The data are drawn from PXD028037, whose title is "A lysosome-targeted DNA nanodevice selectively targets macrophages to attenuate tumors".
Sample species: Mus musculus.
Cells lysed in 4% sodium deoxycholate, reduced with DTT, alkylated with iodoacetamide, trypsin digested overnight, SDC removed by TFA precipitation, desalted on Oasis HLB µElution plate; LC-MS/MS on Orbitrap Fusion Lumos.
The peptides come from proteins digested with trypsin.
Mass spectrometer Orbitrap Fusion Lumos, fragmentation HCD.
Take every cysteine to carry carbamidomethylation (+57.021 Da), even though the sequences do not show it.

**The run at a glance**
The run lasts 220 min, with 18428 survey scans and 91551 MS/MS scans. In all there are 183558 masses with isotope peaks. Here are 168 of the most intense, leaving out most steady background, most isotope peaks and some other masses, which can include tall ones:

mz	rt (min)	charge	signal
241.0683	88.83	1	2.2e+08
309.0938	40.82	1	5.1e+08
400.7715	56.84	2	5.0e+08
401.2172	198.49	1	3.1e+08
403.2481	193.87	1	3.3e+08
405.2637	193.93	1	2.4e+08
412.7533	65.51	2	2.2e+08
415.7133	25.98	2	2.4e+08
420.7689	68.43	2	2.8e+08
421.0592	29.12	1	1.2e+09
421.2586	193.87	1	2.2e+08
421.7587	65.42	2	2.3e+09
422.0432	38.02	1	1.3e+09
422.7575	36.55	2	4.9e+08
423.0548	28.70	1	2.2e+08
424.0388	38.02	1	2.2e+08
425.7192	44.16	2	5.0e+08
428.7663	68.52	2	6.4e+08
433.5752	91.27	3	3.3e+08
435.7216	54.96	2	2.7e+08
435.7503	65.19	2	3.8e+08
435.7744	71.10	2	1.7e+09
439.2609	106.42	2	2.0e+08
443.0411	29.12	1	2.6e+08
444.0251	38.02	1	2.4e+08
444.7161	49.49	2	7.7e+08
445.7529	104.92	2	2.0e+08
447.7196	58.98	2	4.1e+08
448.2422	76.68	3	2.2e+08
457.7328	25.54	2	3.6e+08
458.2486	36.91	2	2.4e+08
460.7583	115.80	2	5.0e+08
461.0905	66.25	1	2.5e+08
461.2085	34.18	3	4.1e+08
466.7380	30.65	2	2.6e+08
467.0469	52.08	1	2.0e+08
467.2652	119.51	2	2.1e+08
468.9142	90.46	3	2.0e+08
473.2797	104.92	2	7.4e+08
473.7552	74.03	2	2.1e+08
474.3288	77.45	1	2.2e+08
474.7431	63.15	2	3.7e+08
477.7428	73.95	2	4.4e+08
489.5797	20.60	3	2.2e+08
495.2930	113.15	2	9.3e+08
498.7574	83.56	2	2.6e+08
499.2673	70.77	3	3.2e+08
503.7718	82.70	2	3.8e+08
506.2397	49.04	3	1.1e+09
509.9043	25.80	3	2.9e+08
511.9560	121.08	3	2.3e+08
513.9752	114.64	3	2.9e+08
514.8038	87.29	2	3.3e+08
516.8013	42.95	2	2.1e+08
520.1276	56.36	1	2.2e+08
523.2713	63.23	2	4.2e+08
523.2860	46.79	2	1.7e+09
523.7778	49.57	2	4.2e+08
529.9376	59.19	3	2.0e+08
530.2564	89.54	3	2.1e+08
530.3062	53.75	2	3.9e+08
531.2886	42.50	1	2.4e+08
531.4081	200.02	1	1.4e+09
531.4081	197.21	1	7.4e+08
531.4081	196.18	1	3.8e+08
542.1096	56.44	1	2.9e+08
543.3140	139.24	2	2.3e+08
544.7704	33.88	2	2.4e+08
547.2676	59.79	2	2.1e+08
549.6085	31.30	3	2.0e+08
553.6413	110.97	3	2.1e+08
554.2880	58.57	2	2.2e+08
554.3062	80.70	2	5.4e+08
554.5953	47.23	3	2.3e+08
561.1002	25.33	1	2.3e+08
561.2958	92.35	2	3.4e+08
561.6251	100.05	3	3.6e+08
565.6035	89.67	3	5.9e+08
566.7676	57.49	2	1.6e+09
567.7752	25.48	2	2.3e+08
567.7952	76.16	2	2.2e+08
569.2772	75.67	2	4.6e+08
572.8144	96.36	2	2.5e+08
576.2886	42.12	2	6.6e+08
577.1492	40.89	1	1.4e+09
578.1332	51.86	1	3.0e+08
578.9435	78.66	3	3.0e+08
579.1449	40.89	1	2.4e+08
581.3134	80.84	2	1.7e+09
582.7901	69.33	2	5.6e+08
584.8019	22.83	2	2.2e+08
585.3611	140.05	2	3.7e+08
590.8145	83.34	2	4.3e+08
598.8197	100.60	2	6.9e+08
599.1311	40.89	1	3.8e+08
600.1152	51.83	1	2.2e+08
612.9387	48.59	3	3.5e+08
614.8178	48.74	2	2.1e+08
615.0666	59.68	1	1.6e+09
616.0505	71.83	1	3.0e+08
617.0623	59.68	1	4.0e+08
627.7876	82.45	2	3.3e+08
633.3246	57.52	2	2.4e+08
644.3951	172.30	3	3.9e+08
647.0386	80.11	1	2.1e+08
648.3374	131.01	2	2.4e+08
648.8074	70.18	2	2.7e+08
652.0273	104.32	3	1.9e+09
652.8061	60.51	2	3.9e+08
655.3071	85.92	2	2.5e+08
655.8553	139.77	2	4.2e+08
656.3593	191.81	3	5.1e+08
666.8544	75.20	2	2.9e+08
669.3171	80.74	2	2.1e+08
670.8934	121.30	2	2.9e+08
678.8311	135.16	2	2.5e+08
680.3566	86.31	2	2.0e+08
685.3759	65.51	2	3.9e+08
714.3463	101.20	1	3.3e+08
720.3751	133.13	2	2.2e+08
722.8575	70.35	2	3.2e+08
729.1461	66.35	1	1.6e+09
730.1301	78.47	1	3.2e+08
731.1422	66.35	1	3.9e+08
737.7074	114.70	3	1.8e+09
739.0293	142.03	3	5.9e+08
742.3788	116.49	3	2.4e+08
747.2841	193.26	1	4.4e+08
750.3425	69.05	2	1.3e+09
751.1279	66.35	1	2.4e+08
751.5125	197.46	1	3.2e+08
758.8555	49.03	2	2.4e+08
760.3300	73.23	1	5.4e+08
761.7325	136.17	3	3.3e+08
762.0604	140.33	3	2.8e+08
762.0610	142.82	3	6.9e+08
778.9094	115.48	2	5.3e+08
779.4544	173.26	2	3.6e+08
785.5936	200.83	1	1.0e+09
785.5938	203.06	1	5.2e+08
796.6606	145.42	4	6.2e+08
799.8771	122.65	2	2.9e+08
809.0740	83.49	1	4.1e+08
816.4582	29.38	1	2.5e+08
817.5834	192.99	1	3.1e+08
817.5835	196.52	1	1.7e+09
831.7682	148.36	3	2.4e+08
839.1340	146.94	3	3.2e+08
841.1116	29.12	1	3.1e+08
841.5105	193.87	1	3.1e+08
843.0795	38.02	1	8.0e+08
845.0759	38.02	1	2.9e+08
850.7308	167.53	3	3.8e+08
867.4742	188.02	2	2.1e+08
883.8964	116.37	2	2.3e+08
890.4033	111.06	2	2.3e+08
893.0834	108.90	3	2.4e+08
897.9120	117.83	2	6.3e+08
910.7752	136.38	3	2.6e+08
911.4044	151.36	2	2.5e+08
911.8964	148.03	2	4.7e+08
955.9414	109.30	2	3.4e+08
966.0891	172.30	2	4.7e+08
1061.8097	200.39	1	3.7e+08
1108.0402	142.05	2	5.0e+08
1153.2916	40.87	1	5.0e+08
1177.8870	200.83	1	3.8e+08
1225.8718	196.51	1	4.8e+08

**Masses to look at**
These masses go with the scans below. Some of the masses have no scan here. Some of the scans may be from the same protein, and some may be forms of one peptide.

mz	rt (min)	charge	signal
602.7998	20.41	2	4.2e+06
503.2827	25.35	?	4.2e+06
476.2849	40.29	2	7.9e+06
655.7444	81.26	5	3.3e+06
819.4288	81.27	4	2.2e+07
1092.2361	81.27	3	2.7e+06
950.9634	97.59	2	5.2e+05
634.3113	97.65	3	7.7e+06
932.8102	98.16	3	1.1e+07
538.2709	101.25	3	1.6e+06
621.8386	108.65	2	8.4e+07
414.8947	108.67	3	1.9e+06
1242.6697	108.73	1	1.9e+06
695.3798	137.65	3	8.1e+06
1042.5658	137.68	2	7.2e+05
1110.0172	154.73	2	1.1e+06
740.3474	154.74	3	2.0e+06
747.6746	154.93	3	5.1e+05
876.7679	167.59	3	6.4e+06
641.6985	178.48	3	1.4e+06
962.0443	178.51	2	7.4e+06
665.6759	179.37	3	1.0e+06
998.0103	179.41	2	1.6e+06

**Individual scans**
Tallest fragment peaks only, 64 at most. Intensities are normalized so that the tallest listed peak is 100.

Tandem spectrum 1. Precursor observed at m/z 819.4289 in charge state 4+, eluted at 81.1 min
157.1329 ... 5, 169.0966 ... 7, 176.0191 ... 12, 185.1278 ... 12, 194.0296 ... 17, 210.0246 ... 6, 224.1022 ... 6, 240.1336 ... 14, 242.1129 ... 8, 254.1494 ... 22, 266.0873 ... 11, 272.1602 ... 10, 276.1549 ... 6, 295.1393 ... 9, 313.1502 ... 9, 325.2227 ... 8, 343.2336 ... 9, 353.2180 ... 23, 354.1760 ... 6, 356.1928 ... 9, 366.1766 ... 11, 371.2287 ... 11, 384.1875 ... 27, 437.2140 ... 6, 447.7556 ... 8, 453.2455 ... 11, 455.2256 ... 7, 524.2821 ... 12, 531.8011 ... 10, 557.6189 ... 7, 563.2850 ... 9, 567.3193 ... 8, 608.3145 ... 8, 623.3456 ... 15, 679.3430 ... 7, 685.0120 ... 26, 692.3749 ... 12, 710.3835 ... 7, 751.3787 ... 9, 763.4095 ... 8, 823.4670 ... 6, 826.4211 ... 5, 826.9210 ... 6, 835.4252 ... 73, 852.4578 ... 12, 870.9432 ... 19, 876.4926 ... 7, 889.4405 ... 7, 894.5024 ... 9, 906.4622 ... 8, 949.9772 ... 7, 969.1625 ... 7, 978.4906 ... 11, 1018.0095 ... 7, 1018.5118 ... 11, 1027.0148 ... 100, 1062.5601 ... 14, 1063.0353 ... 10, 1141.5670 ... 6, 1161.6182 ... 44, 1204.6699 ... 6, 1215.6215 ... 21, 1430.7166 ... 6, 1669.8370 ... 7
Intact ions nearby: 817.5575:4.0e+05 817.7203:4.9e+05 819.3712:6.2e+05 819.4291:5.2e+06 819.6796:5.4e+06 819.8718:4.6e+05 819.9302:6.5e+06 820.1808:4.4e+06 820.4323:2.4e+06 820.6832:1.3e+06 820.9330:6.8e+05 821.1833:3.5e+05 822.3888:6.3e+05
Labelled peaks: 157.13: a2, 169.10: PA internal, 185.13: b2, 224.10: PGS-H2O internal, 240.13: AAP internal, 242.11: PGS internal, 254.15: b3-H2O, 272.16: b3, 276.15: y2, 313.15: APGS internal, 343.23: a4, 353.22: b4-H2O, 354.18: PAGGA internal, 371.23: b4, 384.19: PGSAA internal, 453.25: PAGGAV internal, 455.23: PAAGSA internal, 608.31: y11++, 685.01: y22+++, 751.38: y15++, 823.47: b10, 826.42: y17-H2O++, 826.92: y17-H2O++ iso1, 835.43: y17++, 870.94: y18++, 876.49: b11-H2O, 894.50: b11, 906.46: y19++, 949.98: y20++, 978.49: y21++, 1018.01: y22-H2O++, 1018.51: y22-H2O++ iso1, 1027.01: y22++, 1141.57: y25++, 1204.67: b15-H2O, 1215.62: y11, 1430.72: y14, 1669.84: y17
Proposed sequence: LASVPAGGAVAVSAAPGSAAPAAGSAPAAAEEKKDEK [0.90]

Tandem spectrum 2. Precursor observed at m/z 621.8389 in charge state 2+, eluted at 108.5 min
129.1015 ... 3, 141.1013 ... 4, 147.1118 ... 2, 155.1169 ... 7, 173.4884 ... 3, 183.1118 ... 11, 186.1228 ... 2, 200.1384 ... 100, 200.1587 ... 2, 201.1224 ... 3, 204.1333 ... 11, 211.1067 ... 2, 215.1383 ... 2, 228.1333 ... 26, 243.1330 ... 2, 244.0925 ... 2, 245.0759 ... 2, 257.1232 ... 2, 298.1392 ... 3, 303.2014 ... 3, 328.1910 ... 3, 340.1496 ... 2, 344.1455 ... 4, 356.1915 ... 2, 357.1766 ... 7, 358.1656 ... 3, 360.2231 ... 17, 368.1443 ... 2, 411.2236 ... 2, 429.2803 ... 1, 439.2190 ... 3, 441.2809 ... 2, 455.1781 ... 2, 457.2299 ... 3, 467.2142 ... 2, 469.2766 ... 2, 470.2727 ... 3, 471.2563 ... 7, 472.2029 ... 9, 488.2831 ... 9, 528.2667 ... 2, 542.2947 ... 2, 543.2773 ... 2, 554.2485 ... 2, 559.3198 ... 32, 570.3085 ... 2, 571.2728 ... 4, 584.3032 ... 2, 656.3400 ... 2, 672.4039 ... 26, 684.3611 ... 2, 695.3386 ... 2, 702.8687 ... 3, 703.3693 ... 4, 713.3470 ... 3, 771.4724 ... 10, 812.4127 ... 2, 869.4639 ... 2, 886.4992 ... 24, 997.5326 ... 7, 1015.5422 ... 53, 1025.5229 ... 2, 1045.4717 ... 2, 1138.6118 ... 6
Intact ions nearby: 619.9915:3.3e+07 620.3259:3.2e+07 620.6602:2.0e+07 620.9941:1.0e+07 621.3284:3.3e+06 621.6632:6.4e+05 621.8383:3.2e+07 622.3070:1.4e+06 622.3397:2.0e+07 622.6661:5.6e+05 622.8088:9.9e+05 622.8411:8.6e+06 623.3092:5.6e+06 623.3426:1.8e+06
Labelled peaks: 129.10: y1-H2O, 147.11: y1, 186.12: y2-H2O, 200.14: a2, 204.13: y2, 211.11: b2-NH3, 215.14: IE-CO internal, 228.13: b2, 243.13: IE internal, 245.08: ED internal, 257.12: AQG internal, 303.20: y3, 328.19: y7-NH3++, 340.15: b3-NH3, 344.15: EDV internal, 356.19: AQGV internal, 357.18: b3, 360.22: y4, 455.18: b4-NH3, 457.23: IEDV internal, 471.26: y5-NH3, 472.20: b4, 488.28: y5, 542.29: y6-NH3, 543.28: a5, 554.25: b5-NH3, 559.32: y6, 571.27: b5, 672.40: y7, 684.36: b6, 771.47: y8, 886.50: y9, 997.53: y10-H2O, 1015.54: y10
Proposed sequence: NIEDVIAQGVGK [0.99]

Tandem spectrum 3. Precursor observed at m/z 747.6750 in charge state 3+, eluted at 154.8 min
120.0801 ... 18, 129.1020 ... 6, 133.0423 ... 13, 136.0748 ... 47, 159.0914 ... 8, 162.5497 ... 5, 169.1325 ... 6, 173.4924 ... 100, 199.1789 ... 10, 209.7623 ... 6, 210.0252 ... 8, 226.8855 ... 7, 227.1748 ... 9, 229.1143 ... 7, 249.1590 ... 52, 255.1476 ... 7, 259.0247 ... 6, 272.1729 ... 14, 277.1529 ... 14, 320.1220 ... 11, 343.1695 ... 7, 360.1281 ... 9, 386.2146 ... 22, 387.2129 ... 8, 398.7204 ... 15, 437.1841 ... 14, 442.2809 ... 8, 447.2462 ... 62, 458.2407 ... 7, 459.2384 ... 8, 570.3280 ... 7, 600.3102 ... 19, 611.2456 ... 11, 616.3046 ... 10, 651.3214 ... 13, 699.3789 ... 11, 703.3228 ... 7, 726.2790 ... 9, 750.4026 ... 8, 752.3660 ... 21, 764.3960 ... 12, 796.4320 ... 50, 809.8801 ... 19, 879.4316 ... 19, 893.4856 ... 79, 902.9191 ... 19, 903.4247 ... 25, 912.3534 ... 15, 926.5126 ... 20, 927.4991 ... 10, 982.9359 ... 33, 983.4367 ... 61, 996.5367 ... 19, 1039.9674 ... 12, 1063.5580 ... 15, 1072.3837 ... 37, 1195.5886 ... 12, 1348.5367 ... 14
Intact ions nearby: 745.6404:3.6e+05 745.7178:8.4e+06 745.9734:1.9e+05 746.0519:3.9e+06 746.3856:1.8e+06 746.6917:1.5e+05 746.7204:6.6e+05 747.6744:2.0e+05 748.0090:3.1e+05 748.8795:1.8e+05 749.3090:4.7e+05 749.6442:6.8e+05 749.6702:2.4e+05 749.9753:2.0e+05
Labelled peaks: 133.04: imm(C(cam)), 136.07: imm(Y), 159.09: imm(W), 249.16: a2, 255.15: y2-NH3, 272.17: y2, 277.15: b2, 386.21: y3, 398.72: y7++, 437.18: b3, 447.25: y8++, 600.31: y5, 699.38: y6, 752.37: y13++, 796.43: y7, 809.88: y14++, 893.49: y8, 902.92: y15++, 903.42: y15++ iso1, 982.94: y16++, 983.44: y16++ iso1, 1348.54: b10
Proposed sequence: YLCWDVLCTDPPVVDNPR, carrying a sodium ion in place of a proton (+21.982 Da) at an undetermined site [0.90]

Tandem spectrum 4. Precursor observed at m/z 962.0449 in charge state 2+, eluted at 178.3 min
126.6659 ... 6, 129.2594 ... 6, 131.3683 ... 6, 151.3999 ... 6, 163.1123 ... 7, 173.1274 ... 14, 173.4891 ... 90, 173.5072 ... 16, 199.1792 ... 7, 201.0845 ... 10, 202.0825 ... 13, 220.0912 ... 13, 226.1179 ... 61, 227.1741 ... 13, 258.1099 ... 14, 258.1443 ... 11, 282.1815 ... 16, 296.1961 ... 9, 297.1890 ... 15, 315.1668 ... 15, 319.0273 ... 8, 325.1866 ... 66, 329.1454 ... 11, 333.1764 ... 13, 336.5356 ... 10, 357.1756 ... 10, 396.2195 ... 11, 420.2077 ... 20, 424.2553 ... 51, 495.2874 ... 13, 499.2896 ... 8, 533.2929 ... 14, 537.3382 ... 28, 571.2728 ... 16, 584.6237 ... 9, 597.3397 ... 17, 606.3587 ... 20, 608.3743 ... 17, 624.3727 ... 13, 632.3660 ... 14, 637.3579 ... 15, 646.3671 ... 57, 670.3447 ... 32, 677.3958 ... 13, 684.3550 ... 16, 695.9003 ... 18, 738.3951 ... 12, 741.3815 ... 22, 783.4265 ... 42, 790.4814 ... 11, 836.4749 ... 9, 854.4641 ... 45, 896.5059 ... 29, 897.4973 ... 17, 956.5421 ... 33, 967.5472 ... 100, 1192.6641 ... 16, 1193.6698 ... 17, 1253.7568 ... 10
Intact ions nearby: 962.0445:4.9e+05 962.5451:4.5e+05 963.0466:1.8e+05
Labelled peaks: 199.18: a2, 202.08: y3-H2O, 220.09: y3, 227.17: b2, 258.14: SLG internal, 282.18: LAP internal, 315.17: y4-H2O, 325.19: PQV internal, 329.15: AEQ internal, 333.18: y4, 357.18: QEV internal, 420.21: y5, 424.26: PQVV internal, 533.29: y6, 537.34: PQVVL internal, 624.37: PQVVLS internal, 632.37: y7, 684.36: b6, 783.43: b7, 896.51: b8, 956.54: y10, 967.55: b9, 1192.66: b11, 1193.67: b11 iso1
Proposed sequence: LLAEQEVLAPQVVLSLGGS [0.99]

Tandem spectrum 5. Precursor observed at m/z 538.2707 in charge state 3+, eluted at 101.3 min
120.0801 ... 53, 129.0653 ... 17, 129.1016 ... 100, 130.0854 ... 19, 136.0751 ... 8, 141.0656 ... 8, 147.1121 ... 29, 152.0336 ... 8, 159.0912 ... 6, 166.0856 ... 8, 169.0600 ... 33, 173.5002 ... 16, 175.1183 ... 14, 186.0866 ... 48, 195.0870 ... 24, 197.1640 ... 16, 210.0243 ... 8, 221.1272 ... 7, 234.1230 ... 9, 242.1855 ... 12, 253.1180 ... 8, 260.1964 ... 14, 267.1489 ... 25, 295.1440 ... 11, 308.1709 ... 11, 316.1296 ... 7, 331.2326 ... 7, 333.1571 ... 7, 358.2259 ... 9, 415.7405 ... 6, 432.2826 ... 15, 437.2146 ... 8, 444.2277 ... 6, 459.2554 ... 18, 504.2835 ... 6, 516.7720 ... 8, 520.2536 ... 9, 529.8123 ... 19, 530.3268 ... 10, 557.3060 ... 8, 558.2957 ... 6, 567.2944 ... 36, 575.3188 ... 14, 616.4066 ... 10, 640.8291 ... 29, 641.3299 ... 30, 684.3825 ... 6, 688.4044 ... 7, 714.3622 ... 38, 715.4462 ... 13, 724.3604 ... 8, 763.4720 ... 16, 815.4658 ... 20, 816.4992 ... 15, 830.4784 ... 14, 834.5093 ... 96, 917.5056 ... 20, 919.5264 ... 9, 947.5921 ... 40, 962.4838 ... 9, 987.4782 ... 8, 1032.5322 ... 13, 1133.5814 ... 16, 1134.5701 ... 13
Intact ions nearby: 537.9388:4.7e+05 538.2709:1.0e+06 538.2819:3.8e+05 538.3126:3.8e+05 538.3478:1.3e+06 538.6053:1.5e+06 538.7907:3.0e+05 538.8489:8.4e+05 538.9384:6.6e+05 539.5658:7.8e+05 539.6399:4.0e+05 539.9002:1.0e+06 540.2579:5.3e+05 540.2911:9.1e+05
Labelled peaks: 120.08: imm(F), 129.10: y1-H2O, 130.09: y1-NH3, 147.11: y1, 169.06: b2-NH3, 186.09: b2, 242.19: y2-H2O, 260.20: y2, 316.13: b3-NH3, 333.16: b3, 358.23: y6++, 415.74: y7++, 459.26: y8++, 516.77: y9++, 558.30: y10-H2O++, 567.29: y10++, 640.83: y11++, 641.33: y11++ iso1, 714.36: y12++, 715.45: y6, 830.48: y7, 917.51: y8, 1032.53: y9, 1133.58: y10
Proposed sequence: GQFFTDSN(deam)GREILK [0.99]

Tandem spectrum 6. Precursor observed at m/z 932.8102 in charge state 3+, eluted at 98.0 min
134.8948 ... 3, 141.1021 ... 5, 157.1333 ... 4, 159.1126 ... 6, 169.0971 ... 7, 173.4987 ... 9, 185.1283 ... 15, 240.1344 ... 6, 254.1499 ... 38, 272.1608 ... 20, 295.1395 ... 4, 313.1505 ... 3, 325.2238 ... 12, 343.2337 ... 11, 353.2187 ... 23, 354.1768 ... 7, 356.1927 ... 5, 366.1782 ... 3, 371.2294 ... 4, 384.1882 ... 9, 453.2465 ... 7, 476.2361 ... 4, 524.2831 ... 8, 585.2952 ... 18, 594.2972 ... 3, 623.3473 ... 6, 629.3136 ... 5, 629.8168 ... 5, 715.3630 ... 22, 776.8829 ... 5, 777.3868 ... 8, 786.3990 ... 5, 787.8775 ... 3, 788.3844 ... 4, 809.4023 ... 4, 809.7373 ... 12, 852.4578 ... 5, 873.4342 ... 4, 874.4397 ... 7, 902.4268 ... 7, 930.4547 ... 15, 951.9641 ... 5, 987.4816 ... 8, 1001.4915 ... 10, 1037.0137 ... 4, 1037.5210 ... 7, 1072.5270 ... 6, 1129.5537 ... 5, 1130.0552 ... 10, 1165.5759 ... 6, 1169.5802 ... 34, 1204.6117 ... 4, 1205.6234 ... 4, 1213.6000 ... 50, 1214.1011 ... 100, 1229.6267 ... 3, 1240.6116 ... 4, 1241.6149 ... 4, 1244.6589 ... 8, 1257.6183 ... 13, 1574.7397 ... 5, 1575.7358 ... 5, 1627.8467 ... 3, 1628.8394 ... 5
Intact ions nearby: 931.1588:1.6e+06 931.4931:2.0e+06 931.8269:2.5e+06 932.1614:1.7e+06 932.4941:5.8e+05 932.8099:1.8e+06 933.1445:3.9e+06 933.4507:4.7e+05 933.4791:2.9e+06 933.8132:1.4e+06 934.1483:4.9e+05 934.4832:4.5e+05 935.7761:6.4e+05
Labelled peaks: no assignments
Proposed sequence: no reliable match

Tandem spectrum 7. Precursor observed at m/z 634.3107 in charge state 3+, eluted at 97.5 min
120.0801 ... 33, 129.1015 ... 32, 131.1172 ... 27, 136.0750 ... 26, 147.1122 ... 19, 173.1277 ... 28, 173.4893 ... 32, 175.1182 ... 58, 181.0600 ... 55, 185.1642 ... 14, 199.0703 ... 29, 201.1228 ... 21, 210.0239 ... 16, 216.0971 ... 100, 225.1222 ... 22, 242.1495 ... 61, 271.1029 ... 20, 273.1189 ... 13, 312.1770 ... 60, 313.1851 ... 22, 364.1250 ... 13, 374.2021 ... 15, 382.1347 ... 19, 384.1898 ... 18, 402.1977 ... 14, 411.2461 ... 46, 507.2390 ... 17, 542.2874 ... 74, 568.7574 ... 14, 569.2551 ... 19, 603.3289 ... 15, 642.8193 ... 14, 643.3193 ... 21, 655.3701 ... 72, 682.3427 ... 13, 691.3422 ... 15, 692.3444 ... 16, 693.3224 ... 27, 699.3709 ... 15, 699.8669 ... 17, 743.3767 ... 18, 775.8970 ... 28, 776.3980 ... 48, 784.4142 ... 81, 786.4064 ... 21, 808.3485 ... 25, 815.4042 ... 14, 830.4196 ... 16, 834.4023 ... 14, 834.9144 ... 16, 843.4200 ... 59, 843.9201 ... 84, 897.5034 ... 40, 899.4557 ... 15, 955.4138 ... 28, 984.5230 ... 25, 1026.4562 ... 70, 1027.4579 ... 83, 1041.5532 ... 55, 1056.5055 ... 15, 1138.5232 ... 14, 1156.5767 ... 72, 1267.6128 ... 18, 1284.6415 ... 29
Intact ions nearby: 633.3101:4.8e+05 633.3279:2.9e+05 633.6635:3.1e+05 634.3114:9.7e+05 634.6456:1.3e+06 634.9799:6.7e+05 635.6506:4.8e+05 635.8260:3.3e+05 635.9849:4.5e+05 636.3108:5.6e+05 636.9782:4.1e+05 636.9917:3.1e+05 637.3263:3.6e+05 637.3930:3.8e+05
Labelled peaks: 173.13: SL-CO internal, 175.12: y1, 199.07: b2-NH3, 201.12: SL internal, 216.10: b2, 242.15: LQ internal, 273.12: b3, 312.18: y2, 384.19: y6-NH3++, 411.25: y3, 542.29: y4, 642.82: y11++, 643.32: y11++ iso1, 655.37: y5, 699.37: y12++, 699.87: y12++ iso1, 784.41: y6, 786.41: y14++, 834.40: y16-H2O++, 834.91: y16-NH3++, 843.42: y16++, 843.92: y16++ iso1, 897.50: y7, 984.52: y8, 1041.55: y9, 1156.58: y10, 1267.61: y11-NH3, 1284.64: y11
Proposed sequence: SQGGSSLQDGSLELMVHR [0.99]

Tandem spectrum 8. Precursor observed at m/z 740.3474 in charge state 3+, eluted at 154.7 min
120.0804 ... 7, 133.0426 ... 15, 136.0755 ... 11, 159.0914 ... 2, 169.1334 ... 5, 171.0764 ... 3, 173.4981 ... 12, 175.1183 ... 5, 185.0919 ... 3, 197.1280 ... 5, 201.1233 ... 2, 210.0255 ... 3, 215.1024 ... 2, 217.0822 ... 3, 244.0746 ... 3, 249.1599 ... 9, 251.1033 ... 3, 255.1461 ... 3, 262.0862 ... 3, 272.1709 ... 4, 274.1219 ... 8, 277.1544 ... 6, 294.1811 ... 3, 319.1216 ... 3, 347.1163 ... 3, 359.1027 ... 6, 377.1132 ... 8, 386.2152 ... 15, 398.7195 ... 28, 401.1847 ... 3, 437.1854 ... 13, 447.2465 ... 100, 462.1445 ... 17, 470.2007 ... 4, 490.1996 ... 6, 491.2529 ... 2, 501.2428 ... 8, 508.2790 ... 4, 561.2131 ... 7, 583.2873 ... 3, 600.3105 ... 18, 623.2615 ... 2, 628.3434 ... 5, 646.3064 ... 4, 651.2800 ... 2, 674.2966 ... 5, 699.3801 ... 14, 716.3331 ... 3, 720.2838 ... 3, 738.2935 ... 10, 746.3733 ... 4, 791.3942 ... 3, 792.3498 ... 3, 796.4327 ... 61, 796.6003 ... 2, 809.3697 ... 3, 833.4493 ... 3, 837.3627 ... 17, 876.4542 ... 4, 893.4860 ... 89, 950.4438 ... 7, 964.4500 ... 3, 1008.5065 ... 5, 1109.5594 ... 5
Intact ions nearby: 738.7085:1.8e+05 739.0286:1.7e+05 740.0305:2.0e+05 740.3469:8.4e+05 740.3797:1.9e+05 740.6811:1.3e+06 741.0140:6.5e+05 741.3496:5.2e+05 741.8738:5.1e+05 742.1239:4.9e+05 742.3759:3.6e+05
Relative to scan 3, this peptide measures about 21.98 Da lighter. Shared peaks include that scan's y2, y3, y5, y6, y7, y7++, y8 and y8++.
Labelled peaks: 133.04: imm(C(cam)), 136.08: imm(Y), 159.09: imm(W), 169.13: PV-CO internal, 175.12: y1, 197.13: PV internal, 215.10: DV internal, 217.08: TD internal, 244.07: CT-H2O internal, 249.16: a2, 255.15: y2-NH3, 262.09: CT internal, 272.17: y2, 274.12: LC internal, 277.15: b2, 294.18: PPV internal, 319.12: CW-CO internal, 347.12: CW internal, 359.10: CTD-H2O internal, 377.11: CTD internal, 386.22: y3, 398.72: y7++, 401.18: WDV internal, 437.19: b3, 447.25: y8++, 462.14: CWD internal, 490.20: LCTD internal, 501.24: y4, 508.28: PPVVD internal, 561.21: CWDV internal, 583.29: y5-NH3, 600.31: y5, 623.26: b4, 699.38: y6, 720.28: b5-H2O, 738.29: b5, 796.43: y7, 809.37: a6, 837.36: b6, 876.45: y8-NH3, 893.49: y8, 950.44: b7, 1008.51: y9, 1109.56: y10
Proposed sequence: YLCWDVLCTDPPVVDNPR [0.99]

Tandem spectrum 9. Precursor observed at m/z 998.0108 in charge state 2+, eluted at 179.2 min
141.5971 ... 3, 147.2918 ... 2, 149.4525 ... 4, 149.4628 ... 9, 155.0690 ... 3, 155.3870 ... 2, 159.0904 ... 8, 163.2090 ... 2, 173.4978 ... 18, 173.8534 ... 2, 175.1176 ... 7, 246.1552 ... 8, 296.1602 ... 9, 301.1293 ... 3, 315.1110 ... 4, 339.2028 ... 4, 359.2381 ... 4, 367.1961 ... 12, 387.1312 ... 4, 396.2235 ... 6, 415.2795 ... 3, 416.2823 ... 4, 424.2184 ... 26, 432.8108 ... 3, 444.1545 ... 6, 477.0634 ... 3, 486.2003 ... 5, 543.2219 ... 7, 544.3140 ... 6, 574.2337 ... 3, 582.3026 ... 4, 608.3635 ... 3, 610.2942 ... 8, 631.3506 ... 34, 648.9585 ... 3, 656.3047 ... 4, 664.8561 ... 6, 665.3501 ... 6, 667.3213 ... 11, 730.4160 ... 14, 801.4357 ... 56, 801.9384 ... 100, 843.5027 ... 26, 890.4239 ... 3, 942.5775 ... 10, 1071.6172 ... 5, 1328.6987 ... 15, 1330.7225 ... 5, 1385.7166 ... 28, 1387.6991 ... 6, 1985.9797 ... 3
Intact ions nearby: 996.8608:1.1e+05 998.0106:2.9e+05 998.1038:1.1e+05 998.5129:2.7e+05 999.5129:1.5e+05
Labelled peaks: 159.09: imm(W), 175.12: y1, 246.16: y2, 296.16: b3, 301.13: GWG internal, 315.11: GPC internal, 339.20: a4, 359.24: y3, 367.20: b4, 387.13: PCE internal, 396.22: a5, 424.22: b5, 444.15: GPCE internal, 486.20: PCEV internal, 544.31: y5, 582.30: a6, 610.29: b6, 631.35: y6, 664.86: y12++, 667.32: b7, 730.42: y7, 843.50: y8, 942.58: y9, 1071.62: y10, 1328.70: y12, 1385.72: y13
Proposed sequence: (pyro)-QLAAGWGPCEVLVSNALAR [0.99]

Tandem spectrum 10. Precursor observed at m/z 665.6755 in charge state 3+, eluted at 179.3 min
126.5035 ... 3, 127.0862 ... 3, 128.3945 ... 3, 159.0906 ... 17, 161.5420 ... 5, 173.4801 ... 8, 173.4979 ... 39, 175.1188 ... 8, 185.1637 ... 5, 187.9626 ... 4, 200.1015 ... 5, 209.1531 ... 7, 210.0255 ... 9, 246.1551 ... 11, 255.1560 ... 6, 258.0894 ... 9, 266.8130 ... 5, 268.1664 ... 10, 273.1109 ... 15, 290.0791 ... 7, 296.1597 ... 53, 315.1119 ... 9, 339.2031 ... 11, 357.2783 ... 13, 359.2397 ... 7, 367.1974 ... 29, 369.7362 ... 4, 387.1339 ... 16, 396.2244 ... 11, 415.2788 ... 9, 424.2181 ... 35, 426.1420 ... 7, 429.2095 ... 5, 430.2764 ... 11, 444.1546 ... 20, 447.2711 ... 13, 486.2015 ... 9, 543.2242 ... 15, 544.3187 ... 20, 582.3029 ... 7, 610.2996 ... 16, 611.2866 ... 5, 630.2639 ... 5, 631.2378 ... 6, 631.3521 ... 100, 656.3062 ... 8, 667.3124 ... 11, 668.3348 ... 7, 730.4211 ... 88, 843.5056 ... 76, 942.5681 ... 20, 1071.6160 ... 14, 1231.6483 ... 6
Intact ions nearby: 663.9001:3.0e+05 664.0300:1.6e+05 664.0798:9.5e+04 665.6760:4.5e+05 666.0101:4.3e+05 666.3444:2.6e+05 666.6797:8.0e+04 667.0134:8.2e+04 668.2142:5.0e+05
The same neutral mass as scan 9, in a different charge state and at about the same time. The peaks in common include scan 9's y2, y3, y5, y6, y7, y8, y9 and y10.
Labelled peaks: 159.09: imm(W), 175.12: y1, 200.10: AAG internal, 246.16: y2, 258.09: PC internal, 268.17: a3, 290.08: CE internal, 296.16: b3, 315.11: GPC internal, 339.20: a4, 359.24: y3, 367.20: b4, 387.13: PCE internal, 396.22: a5, 424.22: b5, 430.28: y4, 444.15: GPCE internal, 486.20: PCEV internal, 544.32: y5, 582.30: a6, 610.30: b6, 631.35: y6, 667.31: b7, 730.42: y7, 843.51: y8, 942.57: y9, 1071.62: y10, 1231.65: y11
Proposed sequence: (pyro)-QLAAGWGPCEVLVSNALAR [0.99]

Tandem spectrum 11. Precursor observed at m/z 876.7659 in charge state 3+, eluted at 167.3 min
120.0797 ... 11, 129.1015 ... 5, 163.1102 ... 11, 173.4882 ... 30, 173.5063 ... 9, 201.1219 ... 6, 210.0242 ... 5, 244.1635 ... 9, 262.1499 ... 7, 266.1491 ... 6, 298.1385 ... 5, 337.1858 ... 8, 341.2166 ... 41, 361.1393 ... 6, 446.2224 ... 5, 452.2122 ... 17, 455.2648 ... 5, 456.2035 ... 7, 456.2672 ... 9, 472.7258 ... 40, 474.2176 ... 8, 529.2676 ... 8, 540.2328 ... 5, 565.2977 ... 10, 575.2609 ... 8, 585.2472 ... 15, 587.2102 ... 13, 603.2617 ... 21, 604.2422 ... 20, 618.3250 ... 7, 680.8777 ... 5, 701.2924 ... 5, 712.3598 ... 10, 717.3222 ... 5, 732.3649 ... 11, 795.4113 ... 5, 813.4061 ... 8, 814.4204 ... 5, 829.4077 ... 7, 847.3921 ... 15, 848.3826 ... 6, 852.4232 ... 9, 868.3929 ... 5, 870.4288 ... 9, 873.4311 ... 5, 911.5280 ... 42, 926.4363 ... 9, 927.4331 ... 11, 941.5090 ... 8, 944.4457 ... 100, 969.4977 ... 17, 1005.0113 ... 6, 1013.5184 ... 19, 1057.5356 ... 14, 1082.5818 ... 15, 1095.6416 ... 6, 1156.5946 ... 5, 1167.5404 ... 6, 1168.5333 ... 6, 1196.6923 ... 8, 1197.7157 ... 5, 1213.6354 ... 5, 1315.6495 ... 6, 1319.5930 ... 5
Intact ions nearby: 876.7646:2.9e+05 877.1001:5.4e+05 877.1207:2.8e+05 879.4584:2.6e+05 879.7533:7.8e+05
Labelled peaks: 120.08: imm(F), 129.10: y1-H2O, 201.12: SL internal, 244.16: y2, 266.15: PPA internal, 337.19: PPAA internal, 341.22: y3, 361.14: b4, 446.22: a5, 452.21: PPAAD internal, 455.26: y4, 456.20: b5-H2O, 472.73: y8++, 474.22: b5, 529.27: y9++, 565.30: PPAADL internal, 585.25: b6-H2O, 603.26: b6, 618.33: y5, 732.36: y6, 847.39: y7, 868.39: b9, 927.43: y8-NH3, 944.45: y8, 1005.01: y19-NH3++, 1013.52: y19++, 1057.54: y9, 1156.59: y10, 1167.54: b12, 1213.64: y11
Proposed sequence: ASDSLEPPAADLFTGVLPN(deam)NYNPPK [0.90] / ASDSLEPPAADLFTGVLPNN(deam)YNPPK [0.10]

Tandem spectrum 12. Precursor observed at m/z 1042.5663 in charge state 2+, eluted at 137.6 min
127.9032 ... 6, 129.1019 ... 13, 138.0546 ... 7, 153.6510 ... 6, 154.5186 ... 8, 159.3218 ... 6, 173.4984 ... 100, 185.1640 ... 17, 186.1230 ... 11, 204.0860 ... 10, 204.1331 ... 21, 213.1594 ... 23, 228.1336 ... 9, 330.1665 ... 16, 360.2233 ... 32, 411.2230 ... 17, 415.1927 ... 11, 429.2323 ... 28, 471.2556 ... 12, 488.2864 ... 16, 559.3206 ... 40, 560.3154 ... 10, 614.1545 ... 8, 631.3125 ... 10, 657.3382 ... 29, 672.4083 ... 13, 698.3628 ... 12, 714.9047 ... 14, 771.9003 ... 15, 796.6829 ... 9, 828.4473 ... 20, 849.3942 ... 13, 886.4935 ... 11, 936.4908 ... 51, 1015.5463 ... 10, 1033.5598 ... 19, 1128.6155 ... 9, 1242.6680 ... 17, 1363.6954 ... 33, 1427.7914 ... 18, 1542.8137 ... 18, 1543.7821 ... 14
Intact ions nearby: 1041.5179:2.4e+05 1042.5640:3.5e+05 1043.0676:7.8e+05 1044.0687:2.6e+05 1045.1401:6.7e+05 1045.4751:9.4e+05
Against scan 2, the neutral mass is about 841.45 Da heavier. Recurring here: scan 2's y2, y4, y5, y6, y7, y9 and y10.
Labelled peaks: 129.10: y1-H2O, 185.16: a2, 186.12: y2-H2O, 204.13: y2, 213.16: b2, 228.13: NI internal, 330.17: ISE internal, 360.22: y4, 411.22: b4-H2O, 415.19: N(deam)GKN internal, 429.23: b4, 471.26: y5-NH3, 488.29: y5, 559.32: y6, 657.34: b6, 672.41: y7, 698.36: b13-NH3++, 771.90: y15++, 828.45: y16++, 886.49: y9, 936.49: y18++, 1015.55: y10, 1033.56: p-H2O++, 1128.62: y11, 1242.67: y12, 1427.79: y14, 1542.81: y15
Proposed sequence: VISELN(deam)GKNIEDVIAQGVGK [0.99]

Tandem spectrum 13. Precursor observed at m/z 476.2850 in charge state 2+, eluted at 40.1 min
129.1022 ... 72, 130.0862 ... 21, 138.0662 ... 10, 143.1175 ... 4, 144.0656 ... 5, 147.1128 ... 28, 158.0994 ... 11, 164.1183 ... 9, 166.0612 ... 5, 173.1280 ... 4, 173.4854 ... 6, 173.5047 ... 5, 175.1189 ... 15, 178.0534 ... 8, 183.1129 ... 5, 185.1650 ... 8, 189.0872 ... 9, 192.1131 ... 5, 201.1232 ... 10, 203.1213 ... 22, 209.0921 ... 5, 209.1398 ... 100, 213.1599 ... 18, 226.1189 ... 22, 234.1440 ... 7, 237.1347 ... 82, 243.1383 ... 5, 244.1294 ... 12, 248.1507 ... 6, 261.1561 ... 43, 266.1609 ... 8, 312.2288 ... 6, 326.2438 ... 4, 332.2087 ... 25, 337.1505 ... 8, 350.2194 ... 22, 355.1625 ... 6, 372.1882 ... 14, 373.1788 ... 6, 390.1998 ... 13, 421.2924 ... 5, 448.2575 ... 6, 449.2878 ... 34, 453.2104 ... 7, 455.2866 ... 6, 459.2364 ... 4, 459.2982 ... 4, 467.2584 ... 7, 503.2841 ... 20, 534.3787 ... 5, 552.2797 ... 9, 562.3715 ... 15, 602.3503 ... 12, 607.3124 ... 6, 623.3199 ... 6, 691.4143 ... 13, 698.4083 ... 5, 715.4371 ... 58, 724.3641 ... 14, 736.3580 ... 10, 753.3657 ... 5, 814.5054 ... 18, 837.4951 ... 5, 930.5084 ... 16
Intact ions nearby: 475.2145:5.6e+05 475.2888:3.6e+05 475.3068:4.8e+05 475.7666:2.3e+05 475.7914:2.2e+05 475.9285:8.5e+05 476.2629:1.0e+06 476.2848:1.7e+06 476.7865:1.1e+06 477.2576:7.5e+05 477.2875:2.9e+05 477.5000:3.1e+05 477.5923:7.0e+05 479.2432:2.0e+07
Labelled peaks: 129.10: y1-H2O, 130.09: y1-NH3, 147.11: y1, 185.17: VL-CO internal, 209.14: a2, 213.16: VL internal, 237.13: b2, 243.14: y4-H2O++, 244.13: y2-NH3, 261.16: y2, 312.23: VLV internal, 326.24: LVI internal, 332.21: b3-H2O, 350.22: b3, 372.19: y3-H2O, 390.20: y3, 421.29: a4, 449.29: b4, 455.29: LVIE internal, 503.28: y4, 534.38: a5, 562.37: b5, 602.35: y5, 691.41: b6, 698.41: y6-NH3, 715.44: y6, 814.51: y7
Proposed sequence: HVLVIENK [0.99]

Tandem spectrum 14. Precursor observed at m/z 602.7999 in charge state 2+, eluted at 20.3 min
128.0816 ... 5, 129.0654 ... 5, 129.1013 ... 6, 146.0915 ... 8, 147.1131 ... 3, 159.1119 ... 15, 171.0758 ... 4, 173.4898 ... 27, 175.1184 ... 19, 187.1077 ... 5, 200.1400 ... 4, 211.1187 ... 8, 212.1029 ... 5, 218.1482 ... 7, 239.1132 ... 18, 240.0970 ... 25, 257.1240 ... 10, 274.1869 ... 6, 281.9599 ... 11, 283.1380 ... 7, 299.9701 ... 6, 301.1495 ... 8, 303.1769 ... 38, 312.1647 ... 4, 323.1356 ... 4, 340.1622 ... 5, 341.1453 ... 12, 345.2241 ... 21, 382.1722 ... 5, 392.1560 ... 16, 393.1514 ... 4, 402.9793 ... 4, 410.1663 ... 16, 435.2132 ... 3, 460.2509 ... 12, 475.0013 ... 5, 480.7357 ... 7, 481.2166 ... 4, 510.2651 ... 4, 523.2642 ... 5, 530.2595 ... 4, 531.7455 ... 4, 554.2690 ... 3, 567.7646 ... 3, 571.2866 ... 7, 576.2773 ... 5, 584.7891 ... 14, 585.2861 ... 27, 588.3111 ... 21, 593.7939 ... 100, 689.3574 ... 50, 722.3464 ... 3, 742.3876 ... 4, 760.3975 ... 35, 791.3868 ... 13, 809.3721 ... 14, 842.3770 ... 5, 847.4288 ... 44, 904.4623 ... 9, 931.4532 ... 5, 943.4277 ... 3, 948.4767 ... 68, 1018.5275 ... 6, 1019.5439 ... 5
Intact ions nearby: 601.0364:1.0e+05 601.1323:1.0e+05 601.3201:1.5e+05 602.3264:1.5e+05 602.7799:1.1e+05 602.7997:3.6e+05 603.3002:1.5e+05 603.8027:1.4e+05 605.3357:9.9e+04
Labelled peaks: 175.12: y1, 239.11: b2-H2O, 240.10: b2-NH3, 257.12: b2, 274.19: y2, 283.14: ATQ-H2O internal, 301.15: ATQ internal, 340.16: b3-H2O, 341.15: b3-NH3, 345.22: y3, 460.25: y4, 530.26: y10-NH3++, 571.29: y5-NH3, 588.31: y5, 593.79: p-H2O++, 689.36: y6, 742.39: y7-H2O, 760.40: y7, 847.43: y8, 931.45: y9-NH3, 948.48: y9
Proposed sequence: QQTSATQDAVR [0.99]

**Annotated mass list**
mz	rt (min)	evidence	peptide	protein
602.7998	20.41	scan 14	QQTSATQDAVR	Man2b1
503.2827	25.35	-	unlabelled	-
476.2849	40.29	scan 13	HVLVIENK	Man2b1
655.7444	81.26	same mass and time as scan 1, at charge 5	LASVPAGGAVAVSAAPGSAAPAAGSAPAAAEEKKDEK	Rplp2
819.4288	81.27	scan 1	LASVPAGGAVAVSAAPGSAAPAAGSAPAAAEEKKDEK	Rplp2
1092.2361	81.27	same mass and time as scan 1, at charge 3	LASVPAGGAVAVSAAPGSAAPAAGSAPAAAEEKKDEK	Rplp2
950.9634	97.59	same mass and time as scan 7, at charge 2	SQGGSSLQDGSLELMVHR	Man2b1
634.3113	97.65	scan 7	SQGGSSLQDGSLELMVHR	Man2b1
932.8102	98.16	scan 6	unlabelled	-
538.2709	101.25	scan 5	GQFFTDSN(deam)GREILK	Man2b1
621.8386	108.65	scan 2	NIEDVIAQGVGK	Rplp2
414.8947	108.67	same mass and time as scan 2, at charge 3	NIEDVIAQGVGK	Rplp2
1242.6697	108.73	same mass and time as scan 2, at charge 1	NIEDVIAQGVGK	Rplp2
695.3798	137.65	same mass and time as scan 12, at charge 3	VISELN(deam)GKNIEDVIAQGVGK	Rplp2
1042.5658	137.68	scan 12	VISELN(deam)GKNIEDVIAQGVGK	Rplp2
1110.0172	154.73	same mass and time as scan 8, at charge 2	YLCWDVLCTDPPVVDNPR	Man2b1
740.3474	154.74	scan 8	YLCWDVLCTDPPVVDNPR	Man2b1
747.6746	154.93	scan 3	YLCWDVLCTDPPVVDNPR and a sodium ion in place of a proton (+21.982 Da), position not fixed by the fragments	Man2b1
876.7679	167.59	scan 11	ASDSLEPPAADLFTGVLPN(deam)NYNPPK (site uncertain)	Man2b1
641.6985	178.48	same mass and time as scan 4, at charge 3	LLAEQEVLAPQVVLSLGGS	Man2b1
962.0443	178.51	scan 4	LLAEQEVLAPQVVLSLGGS	Man2b1
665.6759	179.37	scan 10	(pyro)-QLAAGWGPCEVLVSNALAR	Man2b1
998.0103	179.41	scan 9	(pyro)-QLAAGWGPCEVLVSNALAR	Man2b1

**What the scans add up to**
- Scans 1, 2 and 12: 3 peptides of Large ribosomal subunit protein P2 (Rplp2, P99027). These scans cover residues 42-98 of its 115 residues.
- Scans 3, 4, 5, 7, 8, 9, 10, 11, 13 and 14: 8 peptides of Lysosomal alpha-mannosidase (Man2b1, O09159). These scans cover residues 130-140, 241-283, 464-482, 604-611, 742-755, 799-816 and 859-877 of its 1013 residues.